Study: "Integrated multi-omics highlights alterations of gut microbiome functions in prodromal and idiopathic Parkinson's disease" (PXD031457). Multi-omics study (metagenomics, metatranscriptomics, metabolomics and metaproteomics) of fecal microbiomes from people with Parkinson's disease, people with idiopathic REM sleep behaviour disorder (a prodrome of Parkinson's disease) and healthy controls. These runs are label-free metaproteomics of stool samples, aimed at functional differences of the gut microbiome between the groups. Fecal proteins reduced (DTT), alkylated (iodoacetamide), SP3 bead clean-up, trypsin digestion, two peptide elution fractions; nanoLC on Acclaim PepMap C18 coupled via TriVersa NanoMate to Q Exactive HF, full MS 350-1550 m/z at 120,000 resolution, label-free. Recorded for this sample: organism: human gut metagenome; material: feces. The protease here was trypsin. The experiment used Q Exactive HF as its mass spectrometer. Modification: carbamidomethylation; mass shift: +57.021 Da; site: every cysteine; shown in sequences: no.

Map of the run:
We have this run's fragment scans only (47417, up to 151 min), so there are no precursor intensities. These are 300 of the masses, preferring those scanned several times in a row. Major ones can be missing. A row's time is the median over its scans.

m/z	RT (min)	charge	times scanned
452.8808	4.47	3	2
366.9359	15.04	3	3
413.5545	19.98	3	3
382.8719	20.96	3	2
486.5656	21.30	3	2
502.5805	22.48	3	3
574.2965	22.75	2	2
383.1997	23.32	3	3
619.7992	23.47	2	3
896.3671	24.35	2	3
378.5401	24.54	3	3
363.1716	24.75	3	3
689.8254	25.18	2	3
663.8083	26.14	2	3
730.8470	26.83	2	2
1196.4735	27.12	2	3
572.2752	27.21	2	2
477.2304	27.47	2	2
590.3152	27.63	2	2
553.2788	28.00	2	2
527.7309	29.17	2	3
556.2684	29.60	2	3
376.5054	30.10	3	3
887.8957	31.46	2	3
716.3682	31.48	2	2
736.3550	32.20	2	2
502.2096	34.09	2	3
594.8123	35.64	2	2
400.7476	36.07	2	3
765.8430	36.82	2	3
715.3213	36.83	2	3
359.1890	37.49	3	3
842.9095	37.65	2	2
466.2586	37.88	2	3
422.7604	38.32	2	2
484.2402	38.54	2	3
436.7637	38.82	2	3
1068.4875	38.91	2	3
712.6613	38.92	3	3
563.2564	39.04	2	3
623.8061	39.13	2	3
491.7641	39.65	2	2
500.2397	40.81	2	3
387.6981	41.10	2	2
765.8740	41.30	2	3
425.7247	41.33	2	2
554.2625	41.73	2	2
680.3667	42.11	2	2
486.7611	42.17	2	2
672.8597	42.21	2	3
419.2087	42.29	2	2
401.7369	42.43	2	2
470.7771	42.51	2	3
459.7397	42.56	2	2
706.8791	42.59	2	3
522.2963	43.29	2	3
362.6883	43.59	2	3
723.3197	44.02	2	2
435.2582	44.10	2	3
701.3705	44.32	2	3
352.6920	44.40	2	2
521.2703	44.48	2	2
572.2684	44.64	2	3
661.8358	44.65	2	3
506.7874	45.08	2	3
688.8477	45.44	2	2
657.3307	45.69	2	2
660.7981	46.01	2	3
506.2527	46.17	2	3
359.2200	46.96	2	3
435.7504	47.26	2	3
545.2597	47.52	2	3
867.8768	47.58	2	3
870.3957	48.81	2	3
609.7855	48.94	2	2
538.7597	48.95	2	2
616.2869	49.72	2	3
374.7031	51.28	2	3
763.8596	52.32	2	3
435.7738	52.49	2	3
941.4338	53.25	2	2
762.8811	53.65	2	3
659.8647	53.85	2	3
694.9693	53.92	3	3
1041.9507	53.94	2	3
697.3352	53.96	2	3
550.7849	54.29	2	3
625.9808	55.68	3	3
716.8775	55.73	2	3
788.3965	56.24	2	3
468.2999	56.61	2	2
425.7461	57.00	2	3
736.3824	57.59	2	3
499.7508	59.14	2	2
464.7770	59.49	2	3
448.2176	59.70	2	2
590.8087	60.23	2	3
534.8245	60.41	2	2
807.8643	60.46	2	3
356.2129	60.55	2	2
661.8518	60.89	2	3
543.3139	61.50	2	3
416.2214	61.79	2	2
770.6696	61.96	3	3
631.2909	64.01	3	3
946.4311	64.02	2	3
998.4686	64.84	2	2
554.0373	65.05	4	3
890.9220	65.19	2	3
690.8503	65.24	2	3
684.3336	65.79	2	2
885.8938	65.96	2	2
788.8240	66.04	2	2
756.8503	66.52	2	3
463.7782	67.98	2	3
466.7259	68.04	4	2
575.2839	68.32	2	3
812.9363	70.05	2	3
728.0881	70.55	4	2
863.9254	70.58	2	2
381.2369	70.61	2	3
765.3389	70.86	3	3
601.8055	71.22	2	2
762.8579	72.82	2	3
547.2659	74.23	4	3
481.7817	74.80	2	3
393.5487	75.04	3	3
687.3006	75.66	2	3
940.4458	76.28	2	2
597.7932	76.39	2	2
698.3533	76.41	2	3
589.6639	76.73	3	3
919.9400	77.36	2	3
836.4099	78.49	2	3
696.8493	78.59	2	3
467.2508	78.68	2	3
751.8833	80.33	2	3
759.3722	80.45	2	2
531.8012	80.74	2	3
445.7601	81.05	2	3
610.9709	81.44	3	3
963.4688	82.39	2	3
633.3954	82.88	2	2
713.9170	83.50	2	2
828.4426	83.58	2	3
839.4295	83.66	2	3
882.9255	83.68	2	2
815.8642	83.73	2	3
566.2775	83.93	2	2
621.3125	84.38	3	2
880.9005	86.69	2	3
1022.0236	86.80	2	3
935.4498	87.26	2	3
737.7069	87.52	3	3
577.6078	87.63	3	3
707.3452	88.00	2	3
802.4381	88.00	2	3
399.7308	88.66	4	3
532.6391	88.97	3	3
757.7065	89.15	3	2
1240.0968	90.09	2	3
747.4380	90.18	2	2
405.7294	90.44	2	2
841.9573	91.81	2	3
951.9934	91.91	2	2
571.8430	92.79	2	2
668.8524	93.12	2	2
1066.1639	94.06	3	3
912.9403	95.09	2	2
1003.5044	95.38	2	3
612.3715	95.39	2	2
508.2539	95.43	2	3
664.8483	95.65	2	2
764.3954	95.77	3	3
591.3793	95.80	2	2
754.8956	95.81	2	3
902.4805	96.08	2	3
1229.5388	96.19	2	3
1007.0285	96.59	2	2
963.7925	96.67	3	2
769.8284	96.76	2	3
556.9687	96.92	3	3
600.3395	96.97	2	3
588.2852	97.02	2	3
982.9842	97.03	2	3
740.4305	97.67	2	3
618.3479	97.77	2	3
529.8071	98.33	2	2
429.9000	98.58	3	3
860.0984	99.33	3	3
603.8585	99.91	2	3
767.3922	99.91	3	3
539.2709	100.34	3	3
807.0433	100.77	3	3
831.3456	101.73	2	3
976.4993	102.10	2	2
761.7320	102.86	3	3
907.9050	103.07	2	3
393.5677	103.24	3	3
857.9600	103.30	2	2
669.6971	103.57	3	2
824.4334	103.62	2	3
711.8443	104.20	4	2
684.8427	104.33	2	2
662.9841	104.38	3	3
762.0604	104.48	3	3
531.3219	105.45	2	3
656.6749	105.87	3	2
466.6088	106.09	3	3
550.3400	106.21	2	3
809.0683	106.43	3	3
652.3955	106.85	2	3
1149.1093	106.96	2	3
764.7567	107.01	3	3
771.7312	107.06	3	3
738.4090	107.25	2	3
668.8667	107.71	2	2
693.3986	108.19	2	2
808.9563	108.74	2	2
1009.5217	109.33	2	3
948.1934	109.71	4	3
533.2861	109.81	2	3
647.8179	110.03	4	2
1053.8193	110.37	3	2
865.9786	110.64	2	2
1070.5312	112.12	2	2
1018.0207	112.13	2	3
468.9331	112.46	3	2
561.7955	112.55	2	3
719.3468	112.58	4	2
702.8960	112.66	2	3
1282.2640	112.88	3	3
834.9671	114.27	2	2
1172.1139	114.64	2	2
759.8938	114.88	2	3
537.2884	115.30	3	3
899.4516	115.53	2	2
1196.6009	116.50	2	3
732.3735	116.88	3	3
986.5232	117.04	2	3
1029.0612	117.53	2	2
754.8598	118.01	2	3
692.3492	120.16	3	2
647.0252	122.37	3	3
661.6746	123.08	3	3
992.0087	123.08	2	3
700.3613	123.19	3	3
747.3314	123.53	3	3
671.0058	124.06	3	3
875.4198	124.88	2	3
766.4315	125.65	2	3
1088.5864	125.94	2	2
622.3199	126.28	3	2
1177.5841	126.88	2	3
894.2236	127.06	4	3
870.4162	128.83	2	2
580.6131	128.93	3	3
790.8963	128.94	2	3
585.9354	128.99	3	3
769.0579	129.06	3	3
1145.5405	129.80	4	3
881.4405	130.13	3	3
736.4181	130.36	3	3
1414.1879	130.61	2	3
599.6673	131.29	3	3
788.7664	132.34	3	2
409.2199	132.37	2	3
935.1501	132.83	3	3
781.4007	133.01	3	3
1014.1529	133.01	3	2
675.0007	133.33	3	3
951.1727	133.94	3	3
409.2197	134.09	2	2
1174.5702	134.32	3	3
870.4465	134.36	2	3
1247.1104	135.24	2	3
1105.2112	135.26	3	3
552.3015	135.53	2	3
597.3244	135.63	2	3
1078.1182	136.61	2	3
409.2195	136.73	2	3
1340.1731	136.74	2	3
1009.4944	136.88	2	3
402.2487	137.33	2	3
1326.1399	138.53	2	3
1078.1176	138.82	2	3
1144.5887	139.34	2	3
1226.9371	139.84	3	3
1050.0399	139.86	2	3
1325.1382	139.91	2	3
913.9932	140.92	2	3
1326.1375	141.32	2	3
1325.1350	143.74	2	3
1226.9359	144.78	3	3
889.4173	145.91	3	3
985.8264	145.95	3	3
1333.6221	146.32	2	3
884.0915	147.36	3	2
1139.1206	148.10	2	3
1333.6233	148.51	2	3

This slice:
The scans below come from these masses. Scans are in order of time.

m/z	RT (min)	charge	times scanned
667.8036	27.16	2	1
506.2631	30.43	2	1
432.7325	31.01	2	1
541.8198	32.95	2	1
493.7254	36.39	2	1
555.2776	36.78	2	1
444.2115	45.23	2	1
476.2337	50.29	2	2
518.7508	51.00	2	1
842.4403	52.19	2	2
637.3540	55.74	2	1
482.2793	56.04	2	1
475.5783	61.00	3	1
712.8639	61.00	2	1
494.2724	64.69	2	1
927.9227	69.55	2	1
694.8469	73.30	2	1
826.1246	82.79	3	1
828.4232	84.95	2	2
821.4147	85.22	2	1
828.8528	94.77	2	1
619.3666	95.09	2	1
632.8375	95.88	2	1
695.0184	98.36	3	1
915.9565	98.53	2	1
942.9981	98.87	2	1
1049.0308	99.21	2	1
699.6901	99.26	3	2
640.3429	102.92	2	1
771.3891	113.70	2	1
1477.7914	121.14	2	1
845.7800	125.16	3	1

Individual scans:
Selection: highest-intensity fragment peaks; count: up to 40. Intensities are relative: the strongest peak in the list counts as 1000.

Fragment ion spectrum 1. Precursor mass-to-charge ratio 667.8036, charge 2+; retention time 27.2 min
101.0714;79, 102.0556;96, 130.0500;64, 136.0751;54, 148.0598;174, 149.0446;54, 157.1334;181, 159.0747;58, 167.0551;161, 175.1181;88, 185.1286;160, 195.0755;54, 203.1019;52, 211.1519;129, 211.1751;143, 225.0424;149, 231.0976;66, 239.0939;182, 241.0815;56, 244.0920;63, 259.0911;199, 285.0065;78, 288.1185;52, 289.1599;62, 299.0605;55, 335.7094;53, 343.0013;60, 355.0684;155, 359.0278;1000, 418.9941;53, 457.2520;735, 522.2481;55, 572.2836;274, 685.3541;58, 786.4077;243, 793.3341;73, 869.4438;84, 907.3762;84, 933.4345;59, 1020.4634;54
Candidate: TGDQM(+15.99)TLDGPQR
ID confidence: 99%
Marked peaks:
- imm(Q), 101.0714
- b2, 159.0747
- y1, 175.1181
- y4, 457.2520
- y9-H2O++, 522.2481
- y5, 572.2836
- y6, 685.3541
- y7, 786.4077
- y8-CH4SO, 869.4438
- y8, 933.4345

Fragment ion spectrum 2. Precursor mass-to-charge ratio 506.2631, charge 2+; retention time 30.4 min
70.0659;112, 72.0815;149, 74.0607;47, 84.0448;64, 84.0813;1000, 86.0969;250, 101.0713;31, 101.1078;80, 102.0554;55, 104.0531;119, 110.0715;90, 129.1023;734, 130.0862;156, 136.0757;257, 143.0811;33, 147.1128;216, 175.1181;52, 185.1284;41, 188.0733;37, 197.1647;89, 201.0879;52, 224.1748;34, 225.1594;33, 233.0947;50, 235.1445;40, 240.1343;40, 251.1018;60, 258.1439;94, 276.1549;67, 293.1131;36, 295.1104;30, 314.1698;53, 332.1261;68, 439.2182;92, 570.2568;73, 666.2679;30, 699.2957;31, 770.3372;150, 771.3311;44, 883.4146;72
Candidate: KLAEMYEK
ID confidence: 99%
Marked peaks:
- imm(E-H2O), 84.0448
- imm(K-NH3), 84.0813
- imm(L/I), 86.0969
- a1, 101.1078
- imm(E), 102.0554
- imm(M), 104.0531
- y1-H2O, 129.1023
- y1-NH3, 130.0862
- imm(Y), 136.0757
- y1, 147.1128
- b2-H2O, 224.1748
- b2-NH3, 225.1594
- y2-H2O, 258.1439
- y2, 276.1549
- int LAE, 314.1698
- int AEM, 332.1261
- y3, 439.2182
- y4, 570.2568
- y5, 699.2957
- y6, 770.3372
- y7, 883.4146

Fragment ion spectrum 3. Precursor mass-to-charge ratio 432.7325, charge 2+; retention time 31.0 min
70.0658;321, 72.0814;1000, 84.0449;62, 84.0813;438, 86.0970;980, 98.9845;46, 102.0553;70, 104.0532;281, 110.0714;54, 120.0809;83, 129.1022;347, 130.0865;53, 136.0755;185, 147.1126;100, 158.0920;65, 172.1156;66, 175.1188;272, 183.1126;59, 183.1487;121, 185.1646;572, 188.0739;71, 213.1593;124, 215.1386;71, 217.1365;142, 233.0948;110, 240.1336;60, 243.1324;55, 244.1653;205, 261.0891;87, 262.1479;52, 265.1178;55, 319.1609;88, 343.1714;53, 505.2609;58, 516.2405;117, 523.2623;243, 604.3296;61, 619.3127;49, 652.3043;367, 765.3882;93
Candidate: VLEYNAR
ID confidence: 99%
Marked peaks:
- imm(V), 72.0814
- imm(E-H2O), 84.0449
- imm(L/I), 86.0970
- imm(E), 102.0553
- imm(Y), 136.0755
- y1-NH3, 158.0920
- y1, 175.1188
- a2, 185.1646
- b2, 213.1593
- int LE-CO, 215.1386
- int LE, 243.1324
- y3-NH3, 343.1714
- b4, 505.2609
- y4, 523.2623
- b5, 619.3127
- y5, 652.3043
- y6, 765.3882

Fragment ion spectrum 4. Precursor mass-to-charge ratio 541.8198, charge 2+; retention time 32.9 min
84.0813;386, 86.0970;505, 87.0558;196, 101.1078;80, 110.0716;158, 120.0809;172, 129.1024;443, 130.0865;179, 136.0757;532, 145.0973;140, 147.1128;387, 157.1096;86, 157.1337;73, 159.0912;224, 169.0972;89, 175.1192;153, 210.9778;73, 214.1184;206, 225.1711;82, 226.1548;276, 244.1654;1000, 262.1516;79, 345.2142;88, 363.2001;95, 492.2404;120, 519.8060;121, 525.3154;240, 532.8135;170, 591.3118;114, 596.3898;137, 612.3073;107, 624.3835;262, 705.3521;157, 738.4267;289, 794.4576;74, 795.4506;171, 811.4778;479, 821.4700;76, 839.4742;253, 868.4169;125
Candidate: no reliable match

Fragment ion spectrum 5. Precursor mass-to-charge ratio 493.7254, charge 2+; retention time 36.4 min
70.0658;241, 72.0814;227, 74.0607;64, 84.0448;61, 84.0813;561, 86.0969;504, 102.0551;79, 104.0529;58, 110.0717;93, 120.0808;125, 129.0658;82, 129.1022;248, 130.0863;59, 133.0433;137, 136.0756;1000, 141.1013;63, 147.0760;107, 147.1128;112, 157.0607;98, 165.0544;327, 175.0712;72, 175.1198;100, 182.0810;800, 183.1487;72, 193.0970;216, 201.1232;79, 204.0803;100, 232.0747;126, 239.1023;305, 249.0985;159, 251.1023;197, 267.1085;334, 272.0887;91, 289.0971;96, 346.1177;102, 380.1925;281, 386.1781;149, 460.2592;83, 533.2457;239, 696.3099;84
Candidate: KTMVCAGGY
ID confidence: 70%
Runners-up: none of these 30%
Marked peaks:
- imm(V), 72.0814
- imm(T), 74.0607
- imm(K-NH3), 84.0813
- imm(M), 104.0529
- imm(C(cam)), 133.0433
- imm(Y), 136.0756
- y1, 182.0810
- y2, 239.1023
- int CAG, 289.0971
- int CAGG, 346.1177
- b4, 460.2592

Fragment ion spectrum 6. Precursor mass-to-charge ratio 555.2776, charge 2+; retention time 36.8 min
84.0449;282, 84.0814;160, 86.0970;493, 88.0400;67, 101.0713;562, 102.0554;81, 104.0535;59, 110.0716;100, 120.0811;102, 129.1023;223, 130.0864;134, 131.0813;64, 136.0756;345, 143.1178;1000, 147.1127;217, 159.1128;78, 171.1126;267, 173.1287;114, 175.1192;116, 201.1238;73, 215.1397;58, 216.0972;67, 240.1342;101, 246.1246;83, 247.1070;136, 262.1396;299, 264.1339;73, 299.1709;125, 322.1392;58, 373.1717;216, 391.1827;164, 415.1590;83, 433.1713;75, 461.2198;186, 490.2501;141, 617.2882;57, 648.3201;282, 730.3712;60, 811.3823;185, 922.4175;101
Candidate: GIQYGTVEDK
ID confidence: 99%
Marked peaks:
- imm(E-H2O), 84.0449
- imm(K-NH3), 84.0814
- imm(L/I), 86.0970
- imm(D), 88.0400
- imm(Q), 101.0713
- imm(E), 102.0554
- y1-H2O, 129.1023
- y1-NH3, 130.0864
- imm(Y), 136.0756
- a2, 143.1178
- y1, 147.1127
- b2, 171.1126
- int TV-CO, 173.1287
- int TV, 201.1238
- y2, 262.1396
- b3, 299.1709
- int YGT, 322.1392
- y3-H2O, 373.1717
- y3, 391.1827
- y8-H2O++, 461.2198
- y4, 490.2501
- y6, 648.3201
- y7, 811.3823
- y8-NH3, 922.4175

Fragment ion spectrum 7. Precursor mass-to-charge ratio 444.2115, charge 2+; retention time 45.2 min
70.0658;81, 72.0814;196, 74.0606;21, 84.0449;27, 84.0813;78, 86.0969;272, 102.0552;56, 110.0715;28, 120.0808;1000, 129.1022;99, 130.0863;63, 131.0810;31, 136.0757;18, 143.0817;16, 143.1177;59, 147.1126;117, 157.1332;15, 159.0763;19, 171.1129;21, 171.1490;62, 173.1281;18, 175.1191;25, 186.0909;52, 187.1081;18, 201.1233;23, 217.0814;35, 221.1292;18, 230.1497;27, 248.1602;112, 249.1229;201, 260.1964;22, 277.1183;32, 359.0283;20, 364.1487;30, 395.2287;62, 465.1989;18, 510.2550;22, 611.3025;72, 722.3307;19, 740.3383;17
Candidate: FETDFTK
ID confidence: 95%
Marked peaks:
- imm(T), 74.0606
- imm(E-H2O), 84.0449
- imm(K-NH3), 84.0813
- imm(E), 102.0552
- imm(F), 120.0808
- y1-H2O, 129.1022
- y1-NH3, 130.0863
- y1, 147.1126
- int TD, 217.0814
- y2-H2O, 230.1497
- y2, 248.1602
- a2, 249.1229
- b2, 277.1183
- int TDF, 364.1487
- y3, 395.2287
- int TDFT, 465.1989
- y4, 510.2550
- y5, 611.3025
- y6-H2O, 722.3307
- y6, 740.3383

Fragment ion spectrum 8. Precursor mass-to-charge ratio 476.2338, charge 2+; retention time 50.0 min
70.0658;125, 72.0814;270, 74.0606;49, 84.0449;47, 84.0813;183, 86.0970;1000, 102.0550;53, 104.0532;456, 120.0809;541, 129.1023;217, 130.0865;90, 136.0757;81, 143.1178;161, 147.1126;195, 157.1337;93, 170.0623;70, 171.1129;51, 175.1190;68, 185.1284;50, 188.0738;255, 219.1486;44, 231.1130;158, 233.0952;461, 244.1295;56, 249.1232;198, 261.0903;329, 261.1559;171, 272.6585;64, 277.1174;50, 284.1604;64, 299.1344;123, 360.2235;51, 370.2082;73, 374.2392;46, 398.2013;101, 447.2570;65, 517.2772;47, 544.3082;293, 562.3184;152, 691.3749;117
Candidate: MEFPSNVK
ID confidence: 95%
Marked peaks:
- imm(P), 70.0658
- imm(V), 72.0814
- imm(E-H2O), 84.0449
- imm(K-NH3), 84.0813
- imm(E), 102.0550
- imm(M), 104.0532
- imm(F), 120.0809
- y1-H2O, 129.1023
- y1-NH3, 130.0865
- y1, 147.1126
- a2, 233.0952
- int EF-CO, 249.1232
- b2, 261.0903
- y5++, 272.6585
- int EF, 277.1174
- int PSN, 299.1344
- y3, 360.2235
- int PSNV, 398.2013
- y4, 447.2570
- y5, 544.3082
- y6, 691.3749

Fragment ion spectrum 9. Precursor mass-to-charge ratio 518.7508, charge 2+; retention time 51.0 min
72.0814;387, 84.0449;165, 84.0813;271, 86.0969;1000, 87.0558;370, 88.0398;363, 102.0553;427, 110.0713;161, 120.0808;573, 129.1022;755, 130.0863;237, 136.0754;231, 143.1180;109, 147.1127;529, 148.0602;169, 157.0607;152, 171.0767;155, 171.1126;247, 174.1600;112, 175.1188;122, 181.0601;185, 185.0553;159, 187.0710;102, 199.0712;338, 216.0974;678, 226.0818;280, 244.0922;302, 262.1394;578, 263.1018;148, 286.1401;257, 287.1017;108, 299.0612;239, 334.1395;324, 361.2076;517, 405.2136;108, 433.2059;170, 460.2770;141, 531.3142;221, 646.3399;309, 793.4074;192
Candidate: NEFDAVVDK
ID confidence: 99%
Marked peaks:
- imm(V), 72.0814
- imm(E-H2O), 84.0449
- imm(K-NH3), 84.0813
- a1, 87.0558
- imm(D), 88.0398
- imm(E), 102.0553
- imm(F), 120.0808
- y1-H2O, 129.1022
- y1-NH3, 130.0863
- int AV-CO, 143.1180
- y1, 147.1127
- int AV, 171.1126
- int DA, 187.0710
- a2, 216.0974
- b2-H2O, 226.0818
- b2, 244.0922
- y2, 262.1394
- int FD, 263.1018
- int DAV, 286.1401
- int FDA, 334.1395
- y3, 361.2076
- int FDAV, 433.2059
- y4, 460.2770
- y5, 531.3142
- y6, 646.3399
- y7, 793.4074

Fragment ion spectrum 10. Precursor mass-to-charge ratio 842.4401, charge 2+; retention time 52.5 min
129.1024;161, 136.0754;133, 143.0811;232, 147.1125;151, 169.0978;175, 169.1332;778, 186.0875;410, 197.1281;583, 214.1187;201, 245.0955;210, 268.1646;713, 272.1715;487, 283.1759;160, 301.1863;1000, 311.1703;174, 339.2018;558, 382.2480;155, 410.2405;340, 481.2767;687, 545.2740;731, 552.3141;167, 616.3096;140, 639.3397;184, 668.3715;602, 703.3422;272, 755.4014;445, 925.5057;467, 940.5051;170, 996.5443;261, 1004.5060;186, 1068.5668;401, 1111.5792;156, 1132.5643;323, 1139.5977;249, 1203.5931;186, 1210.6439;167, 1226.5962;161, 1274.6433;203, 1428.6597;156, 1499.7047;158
Candidate: unidentified

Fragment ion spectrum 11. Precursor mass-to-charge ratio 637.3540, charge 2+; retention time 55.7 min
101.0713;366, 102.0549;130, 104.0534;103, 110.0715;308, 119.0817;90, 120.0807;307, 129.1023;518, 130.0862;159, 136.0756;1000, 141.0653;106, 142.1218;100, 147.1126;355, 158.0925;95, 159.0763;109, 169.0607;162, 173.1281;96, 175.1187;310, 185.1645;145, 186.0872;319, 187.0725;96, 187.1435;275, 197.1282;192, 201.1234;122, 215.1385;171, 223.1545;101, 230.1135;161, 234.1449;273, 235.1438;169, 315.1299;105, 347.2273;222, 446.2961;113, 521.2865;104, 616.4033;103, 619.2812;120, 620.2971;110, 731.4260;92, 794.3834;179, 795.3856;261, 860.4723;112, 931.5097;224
Candidate: ITQAEDGLVLSK
ID confidence: 99%
Marked peaks:
- imm(Q), 101.0713
- imm(E), 102.0549
- y1-H2O, 129.1023
- y1-NH3, 130.0862
- y1, 147.1126
- a2, 187.1435
- b2-H2O, 197.1282
- b2, 215.1385
- y2, 234.1449
- y3, 347.2273
- y4, 446.2961
- y10-H2O++, 521.2865
- y6, 616.4033
- y7, 731.4260
- y8, 860.4723
- y9, 931.5097

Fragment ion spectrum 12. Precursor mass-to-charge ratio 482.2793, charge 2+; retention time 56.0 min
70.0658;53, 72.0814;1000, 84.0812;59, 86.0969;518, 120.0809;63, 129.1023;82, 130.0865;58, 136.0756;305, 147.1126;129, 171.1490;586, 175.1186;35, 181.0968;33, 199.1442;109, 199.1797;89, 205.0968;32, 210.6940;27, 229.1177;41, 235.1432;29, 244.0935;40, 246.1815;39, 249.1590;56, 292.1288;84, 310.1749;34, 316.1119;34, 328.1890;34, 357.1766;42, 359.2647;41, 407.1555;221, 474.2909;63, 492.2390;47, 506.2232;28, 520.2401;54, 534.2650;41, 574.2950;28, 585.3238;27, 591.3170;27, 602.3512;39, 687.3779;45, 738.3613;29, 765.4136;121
Candidate: VVYQDLVK
ID confidence: 99%
Marked peaks:
- imm(V), 72.0814
- imm(K-NH3), 84.0812
- imm(L/I), 86.0969
- y1-H2O, 129.1023
- y1-NH3, 130.0865
- imm(Y), 136.0756
- y1, 147.1126
- a2, 171.1490
- b2, 199.1442
- int DL, 229.1177
- int QD, 244.0935
- y2, 246.1815
- int YQ, 292.1288
- int DLV, 328.1890
- int QDL, 357.1766
- y3, 359.2647
- int YQD, 407.1555
- y4, 474.2909
- int VYQD, 506.2232
- int YQDL, 520.2401
- y5-NH3, 585.3238
- y5, 602.3512
- y6, 765.4136

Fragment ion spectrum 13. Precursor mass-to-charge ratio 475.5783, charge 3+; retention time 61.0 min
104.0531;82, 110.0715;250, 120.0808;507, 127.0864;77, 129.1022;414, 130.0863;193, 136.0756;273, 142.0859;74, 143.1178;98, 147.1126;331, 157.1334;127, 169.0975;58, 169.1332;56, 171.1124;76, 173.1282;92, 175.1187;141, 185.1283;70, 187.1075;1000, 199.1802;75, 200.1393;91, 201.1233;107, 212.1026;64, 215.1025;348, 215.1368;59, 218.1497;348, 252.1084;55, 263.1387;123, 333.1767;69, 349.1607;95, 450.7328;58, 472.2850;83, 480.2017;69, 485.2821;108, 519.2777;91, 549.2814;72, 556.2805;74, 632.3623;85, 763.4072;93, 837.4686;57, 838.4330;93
Candidate: DVVPNHMISVDAK
ID confidence: 99%
Marked peaks:
- imm(M), 104.0531
- imm(H), 110.0715
- y1-H2O, 129.1022
- y1-NH3, 130.0863
- y1, 147.1126
- a2, 187.1075
- y2-H2O, 200.1393
- y2-NH3, 201.1233
- int PN, 212.1026
- b2, 215.1025
- y2, 218.1497
- int NH, 252.1084
- y3, 333.1767
- int PNH, 349.1607
- y8++, 450.7328
- int PNHM, 480.2017
- y5, 519.2777
- y10++, 556.2805
- y6, 632.3623
- y7, 763.4072

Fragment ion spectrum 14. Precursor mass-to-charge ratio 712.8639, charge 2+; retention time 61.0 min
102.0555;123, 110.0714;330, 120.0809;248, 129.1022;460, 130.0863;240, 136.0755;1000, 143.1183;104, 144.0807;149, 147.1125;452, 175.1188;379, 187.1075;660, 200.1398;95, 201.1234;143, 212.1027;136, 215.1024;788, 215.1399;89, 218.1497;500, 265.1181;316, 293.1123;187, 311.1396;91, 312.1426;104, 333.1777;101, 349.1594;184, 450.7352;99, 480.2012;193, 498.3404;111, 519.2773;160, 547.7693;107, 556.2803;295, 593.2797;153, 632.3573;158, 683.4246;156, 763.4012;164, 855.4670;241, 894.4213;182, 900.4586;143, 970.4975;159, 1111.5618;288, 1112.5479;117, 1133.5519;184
Same neutral mass as scan 13, in a different charge state and at about the same time. Shared peaks include that scan's y1, y2, y3, y5, y6, y7, y8++ and y10++.
Candidate: DVVPNHMISVDAK
ID confidence: 99%
Marked peaks:
- imm(H), 110.0714
- y1-H2O, 129.1022
- y1-NH3, 130.0863
- y1, 147.1125
- a2, 187.1075
- y2-H2O, 200.1398
- y2-NH3, 201.1234
- int PN, 212.1027
- b2, 215.1024
- y2, 218.1497
- y3, 333.1777
- int PNH, 349.1594
- y8++, 450.7352
- int PNHM, 480.2012
- y5, 519.2773
- y10-NH3++, 547.7693
- y10++, 556.2803
- y6, 632.3573
- y7, 763.4012
- y8, 900.4586
- y10, 1111.5618

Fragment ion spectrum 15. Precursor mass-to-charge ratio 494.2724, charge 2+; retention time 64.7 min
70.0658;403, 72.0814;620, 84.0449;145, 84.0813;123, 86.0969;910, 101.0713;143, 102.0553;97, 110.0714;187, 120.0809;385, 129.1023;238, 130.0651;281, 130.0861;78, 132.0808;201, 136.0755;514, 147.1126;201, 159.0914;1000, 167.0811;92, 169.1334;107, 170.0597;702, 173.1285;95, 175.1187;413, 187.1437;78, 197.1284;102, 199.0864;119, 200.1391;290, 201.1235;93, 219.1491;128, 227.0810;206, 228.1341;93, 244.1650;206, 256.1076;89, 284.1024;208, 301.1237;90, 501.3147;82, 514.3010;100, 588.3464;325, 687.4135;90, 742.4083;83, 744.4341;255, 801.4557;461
Candidate: WGGVSNVLR
ID confidence: 99%
Marked peaks:
- imm(V), 72.0814
- imm(L/I), 86.0969
- imm(W), 159.0914
- y1, 175.1187
- y4, 501.3147
- y5, 588.3464
- y6, 687.4135
- y7, 744.4341
- y8, 801.4557

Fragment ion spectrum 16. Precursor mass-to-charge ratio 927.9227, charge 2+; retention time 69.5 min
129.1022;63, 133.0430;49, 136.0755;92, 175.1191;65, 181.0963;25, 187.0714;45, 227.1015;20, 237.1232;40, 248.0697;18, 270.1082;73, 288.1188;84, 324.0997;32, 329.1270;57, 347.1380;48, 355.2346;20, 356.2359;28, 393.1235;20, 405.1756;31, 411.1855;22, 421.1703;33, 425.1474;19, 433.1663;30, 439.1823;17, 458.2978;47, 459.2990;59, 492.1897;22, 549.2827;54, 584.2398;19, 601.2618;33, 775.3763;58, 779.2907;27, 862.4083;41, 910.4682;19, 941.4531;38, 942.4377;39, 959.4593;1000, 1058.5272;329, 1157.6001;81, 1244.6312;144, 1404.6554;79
Candidate: GETYCSVVPSPEMTAAR
ID confidence: 99%
Marked peaks:
- imm(C(cam)), 133.0430
- imm(Y), 136.0755
- y1, 175.1191
- b2, 187.0714
- int PE, 227.1015
- int CS, 248.0697
- b3-H2O, 270.1082
- b3, 288.1188
- int YC, 324.0997
- int CSV-H2O, 329.1270
- int CSV, 347.1380
- int PSPE, 411.1855
- int TYC, 425.1474
- y5, 549.2827
- int PEMTAA, 601.2618
- y7, 775.3763
- y8, 862.4083
- y9-H2O, 941.4531
- y9-NH3, 942.4377
- y9, 959.4593
- y10, 1058.5272
- y11, 1157.6001
- y12, 1244.6312
- y13, 1404.6554

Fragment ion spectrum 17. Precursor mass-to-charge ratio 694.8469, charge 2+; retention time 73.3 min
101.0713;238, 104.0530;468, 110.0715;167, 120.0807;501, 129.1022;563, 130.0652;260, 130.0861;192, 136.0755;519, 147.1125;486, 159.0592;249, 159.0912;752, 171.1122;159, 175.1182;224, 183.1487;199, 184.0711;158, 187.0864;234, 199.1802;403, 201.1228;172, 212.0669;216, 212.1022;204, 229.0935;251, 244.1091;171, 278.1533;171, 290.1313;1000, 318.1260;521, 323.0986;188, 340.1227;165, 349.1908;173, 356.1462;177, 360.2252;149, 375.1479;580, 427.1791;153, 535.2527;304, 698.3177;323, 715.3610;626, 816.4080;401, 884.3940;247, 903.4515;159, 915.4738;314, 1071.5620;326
Candidate: MWGVVTPEEAAAK
ID confidence: 99%
Marked peaks:
- imm(M), 104.0530
- y1-H2O, 129.1022
- y1-NH3, 130.0861
- y1, 147.1125
- imm(W), 159.0912
- y2-NH3, 201.1228
- int WG, 244.1091
- a2, 290.1313
- b2, 318.1260
- int PEE, 356.1462
- y4, 360.2252
- b3, 375.1479
- int PEEA, 427.1791
- y7, 715.3610
- y8, 816.4080
- y9, 915.4738
- y11, 1071.5620

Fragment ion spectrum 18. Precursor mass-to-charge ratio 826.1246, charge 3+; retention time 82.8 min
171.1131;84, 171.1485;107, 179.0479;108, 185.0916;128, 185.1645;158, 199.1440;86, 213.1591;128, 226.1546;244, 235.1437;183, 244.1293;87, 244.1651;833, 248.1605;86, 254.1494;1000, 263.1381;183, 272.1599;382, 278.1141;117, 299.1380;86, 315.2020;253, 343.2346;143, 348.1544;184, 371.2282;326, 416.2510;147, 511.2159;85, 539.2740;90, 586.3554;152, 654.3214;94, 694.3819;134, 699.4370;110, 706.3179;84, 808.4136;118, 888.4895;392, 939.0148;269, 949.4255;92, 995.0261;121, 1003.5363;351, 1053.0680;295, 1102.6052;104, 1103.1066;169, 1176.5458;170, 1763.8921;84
Candidate: GTIVVETPERPAGQQNVLGLTAPK picked at isotope +1
ID confidence: 90%
Marked peaks:
- int LG, 171.1131
- int VV-CO, 171.1485
- int IV-CO, 185.1645
- int VV, 199.1440
- int IV, 213.1591
- y2-H2O, 226.1546
- y2, 244.1651
- b3-H2O, 254.1494
- b3, 272.1599
- y3, 315.2020
- a4, 343.2346
- b4, 371.2282
- y4, 416.2510
- y6, 586.3554
- y7, 699.4370
- y17++, 888.4895
- y18++, 939.0148
- y19-NH3++, 995.0261
- y19++, 1003.5363
- y20++, 1053.0680
- y21++, 1102.6052
- y21++ iso1, 1103.1066

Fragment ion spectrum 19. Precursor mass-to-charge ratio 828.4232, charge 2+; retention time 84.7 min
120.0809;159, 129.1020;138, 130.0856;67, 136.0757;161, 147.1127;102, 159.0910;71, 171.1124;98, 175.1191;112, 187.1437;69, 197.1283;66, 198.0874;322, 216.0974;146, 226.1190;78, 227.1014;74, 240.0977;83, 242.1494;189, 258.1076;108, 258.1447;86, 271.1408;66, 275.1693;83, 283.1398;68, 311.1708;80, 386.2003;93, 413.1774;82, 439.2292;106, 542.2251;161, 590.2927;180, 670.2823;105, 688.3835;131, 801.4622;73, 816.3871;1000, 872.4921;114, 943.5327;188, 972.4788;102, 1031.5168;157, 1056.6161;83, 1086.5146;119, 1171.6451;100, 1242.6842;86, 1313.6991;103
Candidate: GSALGALNGVPQWED(+14.02)K
ID confidence: 35%
Runners-up: none of these 65%
Marked peaks:
- y1-H2O, 129.1020
- y1-NH3, 130.0856
- y1, 147.1127
- imm(W), 159.0910
- int LG, 171.1124
- int VP, 197.1283
- b3-H2O, 198.0874
- b3, 216.0974
- int PQ, 226.1190
- int ALG, 242.1494
- y2-H2O, 258.1447
- int NGV, 271.1408
- b4-H2O, 311.1708
- b5, 386.2003
- b6-H2O, 439.2292
- int PQWED(+14.02), 670.2823
- y6, 816.3871
- y8, 972.4788
- y9, 1086.5146

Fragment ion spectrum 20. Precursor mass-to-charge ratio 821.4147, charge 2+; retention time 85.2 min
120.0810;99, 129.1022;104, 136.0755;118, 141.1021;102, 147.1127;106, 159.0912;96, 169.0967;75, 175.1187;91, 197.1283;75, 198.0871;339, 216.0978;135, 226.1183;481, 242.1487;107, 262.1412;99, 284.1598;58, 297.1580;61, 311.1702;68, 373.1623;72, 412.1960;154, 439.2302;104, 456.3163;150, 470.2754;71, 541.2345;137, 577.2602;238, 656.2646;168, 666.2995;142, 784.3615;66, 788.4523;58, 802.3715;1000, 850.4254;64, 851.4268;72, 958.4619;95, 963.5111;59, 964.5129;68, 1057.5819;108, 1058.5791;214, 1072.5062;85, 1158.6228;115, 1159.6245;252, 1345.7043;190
Candidate: GSALGALNGVPQWEDK
ID confidence: 90%
Marked peaks:
- y1-H2O, 129.1022
- y1, 147.1127
- imm(W), 159.0912
- int VP, 197.1283
- b3-H2O, 198.0871
- b3, 216.0978
- int PQ, 226.1183
- int ALG, 242.1487
- y2, 262.1412
- b4-H2O, 311.1702
- int PQW, 412.1960
- b6-H2O, 439.2302
- y4, 577.2602
- int PQWED, 656.2646
- y6-H2O, 784.3615
- y6, 802.3715
- y8, 958.4619
- y9, 1072.5062

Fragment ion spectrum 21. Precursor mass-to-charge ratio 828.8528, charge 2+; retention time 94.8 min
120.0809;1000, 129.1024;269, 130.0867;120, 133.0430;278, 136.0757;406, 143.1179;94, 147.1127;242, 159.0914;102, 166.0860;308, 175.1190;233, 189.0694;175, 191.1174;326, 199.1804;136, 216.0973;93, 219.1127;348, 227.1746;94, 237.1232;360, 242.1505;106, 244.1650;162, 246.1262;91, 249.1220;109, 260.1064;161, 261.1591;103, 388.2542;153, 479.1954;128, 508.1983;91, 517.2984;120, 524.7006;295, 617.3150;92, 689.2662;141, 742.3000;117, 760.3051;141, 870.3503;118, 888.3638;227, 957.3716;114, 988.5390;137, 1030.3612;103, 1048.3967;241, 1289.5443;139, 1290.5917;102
Candidate: EQMHYAQCLAGMAF
ID confidence: 99%
Marked peaks:
- imm(F), 120.0809
- imm(C(cam)), 133.0430
- imm(Y), 136.0757
- y1, 166.0860
- int GM, 189.0694
- y2-H2O, 219.1127
- y2, 237.1232
- int LAG, 242.1505
- int QM, 260.1064
- b4-H2O, 508.1983
- b8++, 524.7006
- b5, 689.2662
- b6-H2O, 742.3000
- b6, 760.3051
- b7-H2O, 870.3503
- b7, 888.3638
- b8, 1048.3967
- b11, 1289.5443

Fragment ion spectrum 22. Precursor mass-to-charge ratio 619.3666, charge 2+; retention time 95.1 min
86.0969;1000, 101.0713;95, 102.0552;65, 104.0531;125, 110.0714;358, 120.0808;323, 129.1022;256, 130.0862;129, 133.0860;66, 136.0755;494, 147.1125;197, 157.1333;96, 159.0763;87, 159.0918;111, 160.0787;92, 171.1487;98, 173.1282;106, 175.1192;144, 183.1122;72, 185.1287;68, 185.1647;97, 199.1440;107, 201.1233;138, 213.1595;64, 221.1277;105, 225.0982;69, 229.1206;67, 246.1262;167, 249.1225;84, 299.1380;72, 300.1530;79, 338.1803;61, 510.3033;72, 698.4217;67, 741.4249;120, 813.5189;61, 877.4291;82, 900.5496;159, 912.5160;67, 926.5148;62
Candidate: TVHSLIEALVR
ID confidence: 90%
Marked peaks:
- imm(L/I), 86.0969
- imm(E), 102.0552
- imm(H), 110.0714
- a2, 173.1282
- y1, 175.1192
- b2-H2O, 183.1122
- b2, 201.1233
- b3, 338.1803
- y9-H2O++, 510.3033
- y7, 813.5189
- y8, 900.5496

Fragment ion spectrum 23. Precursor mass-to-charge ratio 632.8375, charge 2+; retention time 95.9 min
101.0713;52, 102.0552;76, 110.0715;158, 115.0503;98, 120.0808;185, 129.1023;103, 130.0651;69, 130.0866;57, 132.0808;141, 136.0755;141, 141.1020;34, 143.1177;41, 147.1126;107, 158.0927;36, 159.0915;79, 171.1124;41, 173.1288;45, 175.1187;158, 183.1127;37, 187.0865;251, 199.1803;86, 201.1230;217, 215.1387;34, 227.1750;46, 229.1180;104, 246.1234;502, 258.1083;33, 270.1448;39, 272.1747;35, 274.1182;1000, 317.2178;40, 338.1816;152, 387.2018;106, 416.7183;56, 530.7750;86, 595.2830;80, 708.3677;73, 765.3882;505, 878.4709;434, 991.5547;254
Candidate: SWILGLQEYR
ID confidence: 99%
Marked peaks:
- imm(Q), 101.0713
- imm(E), 102.0552
- imm(Y), 136.0755
- int LG-CO, 143.1177
- y1-NH3, 158.0927
- imm(W), 159.0915
- int LG, 171.1124
- y1, 175.1187
- int IL-CO, 199.1803
- int IL, 227.1750
- a2, 246.1234
- int QE, 258.1083
- b2, 274.1182
- y2, 338.1816
- b3, 387.2018
- y4, 595.2830
- y5, 708.3677
- y6, 765.3882
- y7, 878.4709
- y8, 991.5547

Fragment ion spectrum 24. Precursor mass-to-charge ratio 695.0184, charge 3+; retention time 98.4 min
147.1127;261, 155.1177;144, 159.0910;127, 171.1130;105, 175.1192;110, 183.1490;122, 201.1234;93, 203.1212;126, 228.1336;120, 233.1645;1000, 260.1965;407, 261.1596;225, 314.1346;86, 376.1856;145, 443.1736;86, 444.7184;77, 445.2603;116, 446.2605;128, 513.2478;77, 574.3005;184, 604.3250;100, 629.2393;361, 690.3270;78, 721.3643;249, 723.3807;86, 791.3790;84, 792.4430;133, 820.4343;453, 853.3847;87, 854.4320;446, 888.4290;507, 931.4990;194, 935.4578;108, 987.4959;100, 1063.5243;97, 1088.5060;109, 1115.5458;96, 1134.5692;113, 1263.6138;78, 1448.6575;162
Candidate: FLDPPLHEFVPTDEADIK
ID confidence: 99%
Marked peaks:
- y1, 147.1127
- a2, 233.1645
- y2, 260.1965
- b2, 261.1596
- int PTD, 314.1346
- b3, 376.1856
- int PTDE, 443.1736
- y8++, 444.7184
- y4, 446.2605
- int HEFV, 513.2478
- int PPLHE, 574.3005
- int PTDEAD, 629.2393
- y6, 690.3270
- int PPLHEF, 721.3643
- int PLHEFV, 723.3807
- y7, 791.3790
- a7, 792.4430
- b7, 820.4343
- y15++, 854.4320
- y8, 888.4290
- y9, 987.4959
- y10, 1134.5692
- y11, 1263.6138

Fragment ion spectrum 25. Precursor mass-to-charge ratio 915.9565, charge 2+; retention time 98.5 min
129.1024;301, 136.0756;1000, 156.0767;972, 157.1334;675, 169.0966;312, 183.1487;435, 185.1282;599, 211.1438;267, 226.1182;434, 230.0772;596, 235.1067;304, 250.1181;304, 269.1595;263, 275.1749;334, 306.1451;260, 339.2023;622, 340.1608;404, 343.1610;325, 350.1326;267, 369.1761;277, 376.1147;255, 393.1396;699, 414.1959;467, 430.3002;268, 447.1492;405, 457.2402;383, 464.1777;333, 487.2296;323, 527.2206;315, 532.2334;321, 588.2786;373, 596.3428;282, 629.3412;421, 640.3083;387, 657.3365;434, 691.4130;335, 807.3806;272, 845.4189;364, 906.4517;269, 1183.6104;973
Candidate: ALNDYAPIQSGIMSTIH
ID confidence: 99%
Marked peaks:
- imm(Y), 136.0756
- y1, 156.0767
- a2, 157.1334
- b2, 185.1282
- y2, 269.1595
- int PIQ, 339.2023
- int LND, 343.1610
- int DYA, 350.1326
- int NDY, 393.1396
- b4, 414.1959
- y4, 457.2402
- int NDYA, 464.1777
- y5, 588.2786
- int PIQSGI, 596.3428
- y8, 845.4189
- y11, 1183.6104

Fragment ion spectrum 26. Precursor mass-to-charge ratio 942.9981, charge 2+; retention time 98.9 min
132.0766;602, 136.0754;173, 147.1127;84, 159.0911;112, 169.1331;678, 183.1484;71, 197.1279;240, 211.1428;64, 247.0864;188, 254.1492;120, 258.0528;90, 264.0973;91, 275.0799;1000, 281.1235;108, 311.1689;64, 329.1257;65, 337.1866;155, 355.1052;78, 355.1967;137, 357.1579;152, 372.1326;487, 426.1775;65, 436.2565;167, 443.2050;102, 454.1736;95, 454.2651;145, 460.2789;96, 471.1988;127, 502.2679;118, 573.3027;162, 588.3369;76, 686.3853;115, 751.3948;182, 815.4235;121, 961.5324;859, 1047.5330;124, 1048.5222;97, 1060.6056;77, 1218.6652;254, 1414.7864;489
Candidate: NCPVPVGTVPIYQALEK
ID confidence: 99%
Marked peaks:
- imm(Y), 136.0754
- y1, 147.1127
- int PV-CO, 169.1331
- int PI-CO, 183.1484
- int PV, 197.1279
- int PI, 211.1428
- a2, 247.0864
- int PVG, 254.1492
- b2-NH3, 258.0528
- b2, 275.0799
- b3-NH3, 355.1052
- int PVGT, 355.1967
- int CPV, 357.1579
- b3, 372.1326
- a4, 443.2050
- b4-NH3, 454.1736
- int PVGTV, 454.2651
- y4, 460.2789
- b4, 471.1988
- int PIYQ, 502.2679
- int PIYQA, 573.3027
- y5, 588.3369
- int PIYQAL, 686.3853
- y6, 751.3948
- y8, 961.5324
- y9, 1060.6056
- y11, 1218.6652
- y13, 1414.7864

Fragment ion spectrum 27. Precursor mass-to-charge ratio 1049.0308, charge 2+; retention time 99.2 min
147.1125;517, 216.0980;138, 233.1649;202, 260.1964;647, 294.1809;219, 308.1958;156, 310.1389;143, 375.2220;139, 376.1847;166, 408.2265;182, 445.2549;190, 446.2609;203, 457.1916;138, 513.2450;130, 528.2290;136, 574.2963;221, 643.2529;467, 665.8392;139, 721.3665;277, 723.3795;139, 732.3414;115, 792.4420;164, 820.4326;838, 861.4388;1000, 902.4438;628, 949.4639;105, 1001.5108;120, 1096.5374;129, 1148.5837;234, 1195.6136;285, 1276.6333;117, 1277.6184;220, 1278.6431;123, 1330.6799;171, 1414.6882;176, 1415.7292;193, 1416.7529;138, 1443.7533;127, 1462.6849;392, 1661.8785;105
Candidate: no peptide assigned

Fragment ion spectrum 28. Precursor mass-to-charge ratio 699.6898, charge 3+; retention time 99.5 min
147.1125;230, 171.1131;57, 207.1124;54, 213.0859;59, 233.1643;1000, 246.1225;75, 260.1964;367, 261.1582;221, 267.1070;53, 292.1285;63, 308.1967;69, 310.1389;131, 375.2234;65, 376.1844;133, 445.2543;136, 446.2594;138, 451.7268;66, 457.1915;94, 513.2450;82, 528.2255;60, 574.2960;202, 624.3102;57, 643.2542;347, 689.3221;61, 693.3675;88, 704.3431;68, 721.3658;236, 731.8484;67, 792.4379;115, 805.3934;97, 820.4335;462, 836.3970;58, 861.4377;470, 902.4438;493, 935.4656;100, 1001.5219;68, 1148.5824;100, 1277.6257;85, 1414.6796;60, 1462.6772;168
Candidate: unassigned

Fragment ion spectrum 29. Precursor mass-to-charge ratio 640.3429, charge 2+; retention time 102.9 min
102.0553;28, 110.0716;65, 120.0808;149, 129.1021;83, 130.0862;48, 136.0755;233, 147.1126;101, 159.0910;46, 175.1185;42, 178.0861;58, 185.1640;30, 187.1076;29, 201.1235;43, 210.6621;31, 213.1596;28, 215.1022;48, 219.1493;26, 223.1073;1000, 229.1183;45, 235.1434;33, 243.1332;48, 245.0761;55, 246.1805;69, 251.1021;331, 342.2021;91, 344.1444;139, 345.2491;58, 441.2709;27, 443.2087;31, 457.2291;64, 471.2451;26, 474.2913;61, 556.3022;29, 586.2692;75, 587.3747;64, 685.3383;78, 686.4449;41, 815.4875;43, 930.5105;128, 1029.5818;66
Candidate: SYVDEVLEVVK
ID confidence: 99%
Marked peaks:
- imm(E), 102.0553
- y1-H2O, 129.1021
- y1-NH3, 130.0862
- imm(Y), 136.0755
- y1, 147.1126
- int VL-CO, 185.1640
- int VD-CO, 187.1076
- int EV-CO, 201.1235
- int VL, 213.1596
- int VD, 215.1022
- a2, 223.1073
- int EV, 229.1183
- int LE, 243.1332
- int DE, 245.0761
- y2, 246.1805
- b2, 251.1021
- int EVL, 342.2021
- int VDE, 344.1444
- y3, 345.2491
- int VLEV, 441.2709
- int DEVL, 457.2291
- int EVLE, 471.2451
- y4, 474.2913
- y5, 587.3747
- y6, 686.4449
- y7, 815.4875
- y8, 930.5105
- y9, 1029.5818

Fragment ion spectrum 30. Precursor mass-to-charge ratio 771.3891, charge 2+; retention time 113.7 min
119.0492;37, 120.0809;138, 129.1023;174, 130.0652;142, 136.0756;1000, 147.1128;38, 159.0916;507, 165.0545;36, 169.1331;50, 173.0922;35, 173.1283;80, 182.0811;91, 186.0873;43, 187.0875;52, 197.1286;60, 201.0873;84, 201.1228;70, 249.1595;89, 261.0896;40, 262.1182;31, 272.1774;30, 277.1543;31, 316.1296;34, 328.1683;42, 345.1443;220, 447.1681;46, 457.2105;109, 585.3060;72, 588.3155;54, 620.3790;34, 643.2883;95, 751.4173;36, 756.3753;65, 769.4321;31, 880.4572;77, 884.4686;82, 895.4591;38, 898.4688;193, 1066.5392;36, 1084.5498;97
Candidate: EAIKPVMEWLYY
ID confidence: 99%
Marked peaks:
- imm(Y), 136.0756
- imm(W), 159.0916
- int PV-CO, 169.1331
- a2, 173.0922
- y1, 182.0811
- int PV, 197.1286
- b2, 201.0873
- int LY-CO, 249.1595
- int ME, 261.0896
- int LY, 277.1543
- int EW, 316.1296
- int PVM, 328.1683
- y2, 345.1443
- int MEW, 447.1681
- int PVME, 457.2105
- b6-H2O, 620.3790
- int PVMEW, 643.2883
- b7-H2O, 751.4173
- int PVMEWL, 756.3753
- b7, 769.4321
- b8-H2O, 880.4572
- b8, 898.4688
- b9-H2O, 1066.5392
- b9, 1084.5498

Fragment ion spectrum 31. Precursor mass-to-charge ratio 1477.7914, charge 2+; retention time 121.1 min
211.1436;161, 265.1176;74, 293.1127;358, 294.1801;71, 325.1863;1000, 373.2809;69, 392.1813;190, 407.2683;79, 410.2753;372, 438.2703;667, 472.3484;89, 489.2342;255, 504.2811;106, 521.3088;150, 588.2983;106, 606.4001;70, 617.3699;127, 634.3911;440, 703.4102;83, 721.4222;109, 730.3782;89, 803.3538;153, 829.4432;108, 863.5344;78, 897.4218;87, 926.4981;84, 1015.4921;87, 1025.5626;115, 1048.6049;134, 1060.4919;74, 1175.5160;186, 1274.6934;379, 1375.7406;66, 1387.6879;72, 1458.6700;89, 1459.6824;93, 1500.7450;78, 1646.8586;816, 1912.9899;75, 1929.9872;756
Candidate: YEVPVPLNIPSVPSSTPEGQLYDVLIK
ID confidence: 90%
Marked peaks:
- int PL, 211.1436
- a2, 265.1176
- b2, 293.1127
- int PVP, 294.1801
- int PLN, 325.1863
- y3, 373.2809
- b3, 392.1813
- int PLNI, 438.2703
- y4, 472.3484
- b4, 489.2342
- int PVPLN, 521.3088
- b5, 588.2983
- int PVPLNI, 634.3911
- b9, 1025.5626
- y9, 1048.6049
- y11, 1274.6934
- y12, 1375.7406
- y15, 1646.8586
- y18-NH3, 1912.9899

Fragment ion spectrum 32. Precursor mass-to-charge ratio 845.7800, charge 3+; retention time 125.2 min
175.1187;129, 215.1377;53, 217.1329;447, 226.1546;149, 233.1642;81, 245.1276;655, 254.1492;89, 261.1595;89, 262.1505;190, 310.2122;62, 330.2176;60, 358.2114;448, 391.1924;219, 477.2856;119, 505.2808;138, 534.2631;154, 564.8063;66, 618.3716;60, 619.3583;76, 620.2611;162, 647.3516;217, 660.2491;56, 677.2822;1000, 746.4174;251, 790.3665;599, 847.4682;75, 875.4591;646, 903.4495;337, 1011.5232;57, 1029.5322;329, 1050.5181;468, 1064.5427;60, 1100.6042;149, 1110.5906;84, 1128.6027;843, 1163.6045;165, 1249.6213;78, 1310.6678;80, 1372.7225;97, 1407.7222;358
Candidate: HGPLEIVEPGVPFLFLLGNDESR
ID confidence: 99%
Marked peaks:
- y1, 175.1187
- int PF-CO, 217.1329
- int FL-CO, 233.1642
- int PF, 245.1276
- int PGV, 254.1492
- int FL, 261.1595
- y2, 262.1505
- int PFL, 358.2114
- y3, 391.1924
- int PFLF, 505.2808
- b5, 534.2631
- b11++, 564.8063
- a6, 619.3583
- y5, 620.2611
- b6, 647.3516
- y6, 677.2822
- b7, 746.4174
- y7, 790.3665
- a8, 847.4682
- b8, 875.4591
- y8, 903.4495
- b10-H2O, 1011.5232
- b10, 1029.5322
- y9, 1050.5181
- a11, 1100.6042
- b11-H2O, 1110.5906
- b11, 1128.6027
- y10, 1163.6045
- y11, 1310.6678
- b13, 1372.7225
- y12, 1407.7222

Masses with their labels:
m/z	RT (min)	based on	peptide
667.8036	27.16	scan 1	TGDQM(+15.99)TLDGPQR
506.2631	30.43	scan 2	KLAEMYEK
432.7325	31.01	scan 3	VLEYNAR
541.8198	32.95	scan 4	unknown
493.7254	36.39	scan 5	KTMVCAGGY (uncertain)
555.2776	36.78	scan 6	GIQYGTVEDK
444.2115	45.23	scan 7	FETDFTK
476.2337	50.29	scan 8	MEFPSNVK
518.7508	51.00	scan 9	NEFDAVVDK
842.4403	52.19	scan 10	unknown
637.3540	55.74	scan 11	ITQAEDGLVLSK
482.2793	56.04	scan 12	VVYQDLVK
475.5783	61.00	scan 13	DVVPNHMISVDAK
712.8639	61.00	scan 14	DVVPNHMISVDAK
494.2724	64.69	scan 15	WGGVSNVLR
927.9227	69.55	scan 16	GETYCSVVPSPEMTAAR
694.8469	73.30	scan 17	MWGVVTPEEAAAK
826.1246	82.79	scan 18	GTIVVETPERPAGQQNVLGLTAPK picked at isotope +1
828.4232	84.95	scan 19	GSALGALNGVPQWED(+14.02)K (only a guess)
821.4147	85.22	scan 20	GSALGALNGVPQWEDK
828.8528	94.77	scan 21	EQMHYAQCLAGMAF
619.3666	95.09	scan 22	TVHSLIEALVR
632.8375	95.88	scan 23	SWILGLQEYR
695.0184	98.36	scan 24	FLDPPLHEFVPTDEADIK
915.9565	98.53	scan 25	ALNDYAPIQSGIMSTIH
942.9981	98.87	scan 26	NCPVPVGTVPIYQALEK
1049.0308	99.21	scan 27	unknown
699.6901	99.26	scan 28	unknown
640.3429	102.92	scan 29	SYVDEVLEVVK
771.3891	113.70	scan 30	EAIKPVMEWLYY
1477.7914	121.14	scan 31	YEVPVPLNIPSVPSSTPEGQLYDVLIK
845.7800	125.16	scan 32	HGPLEIVEPGVPFLFLLGNDESR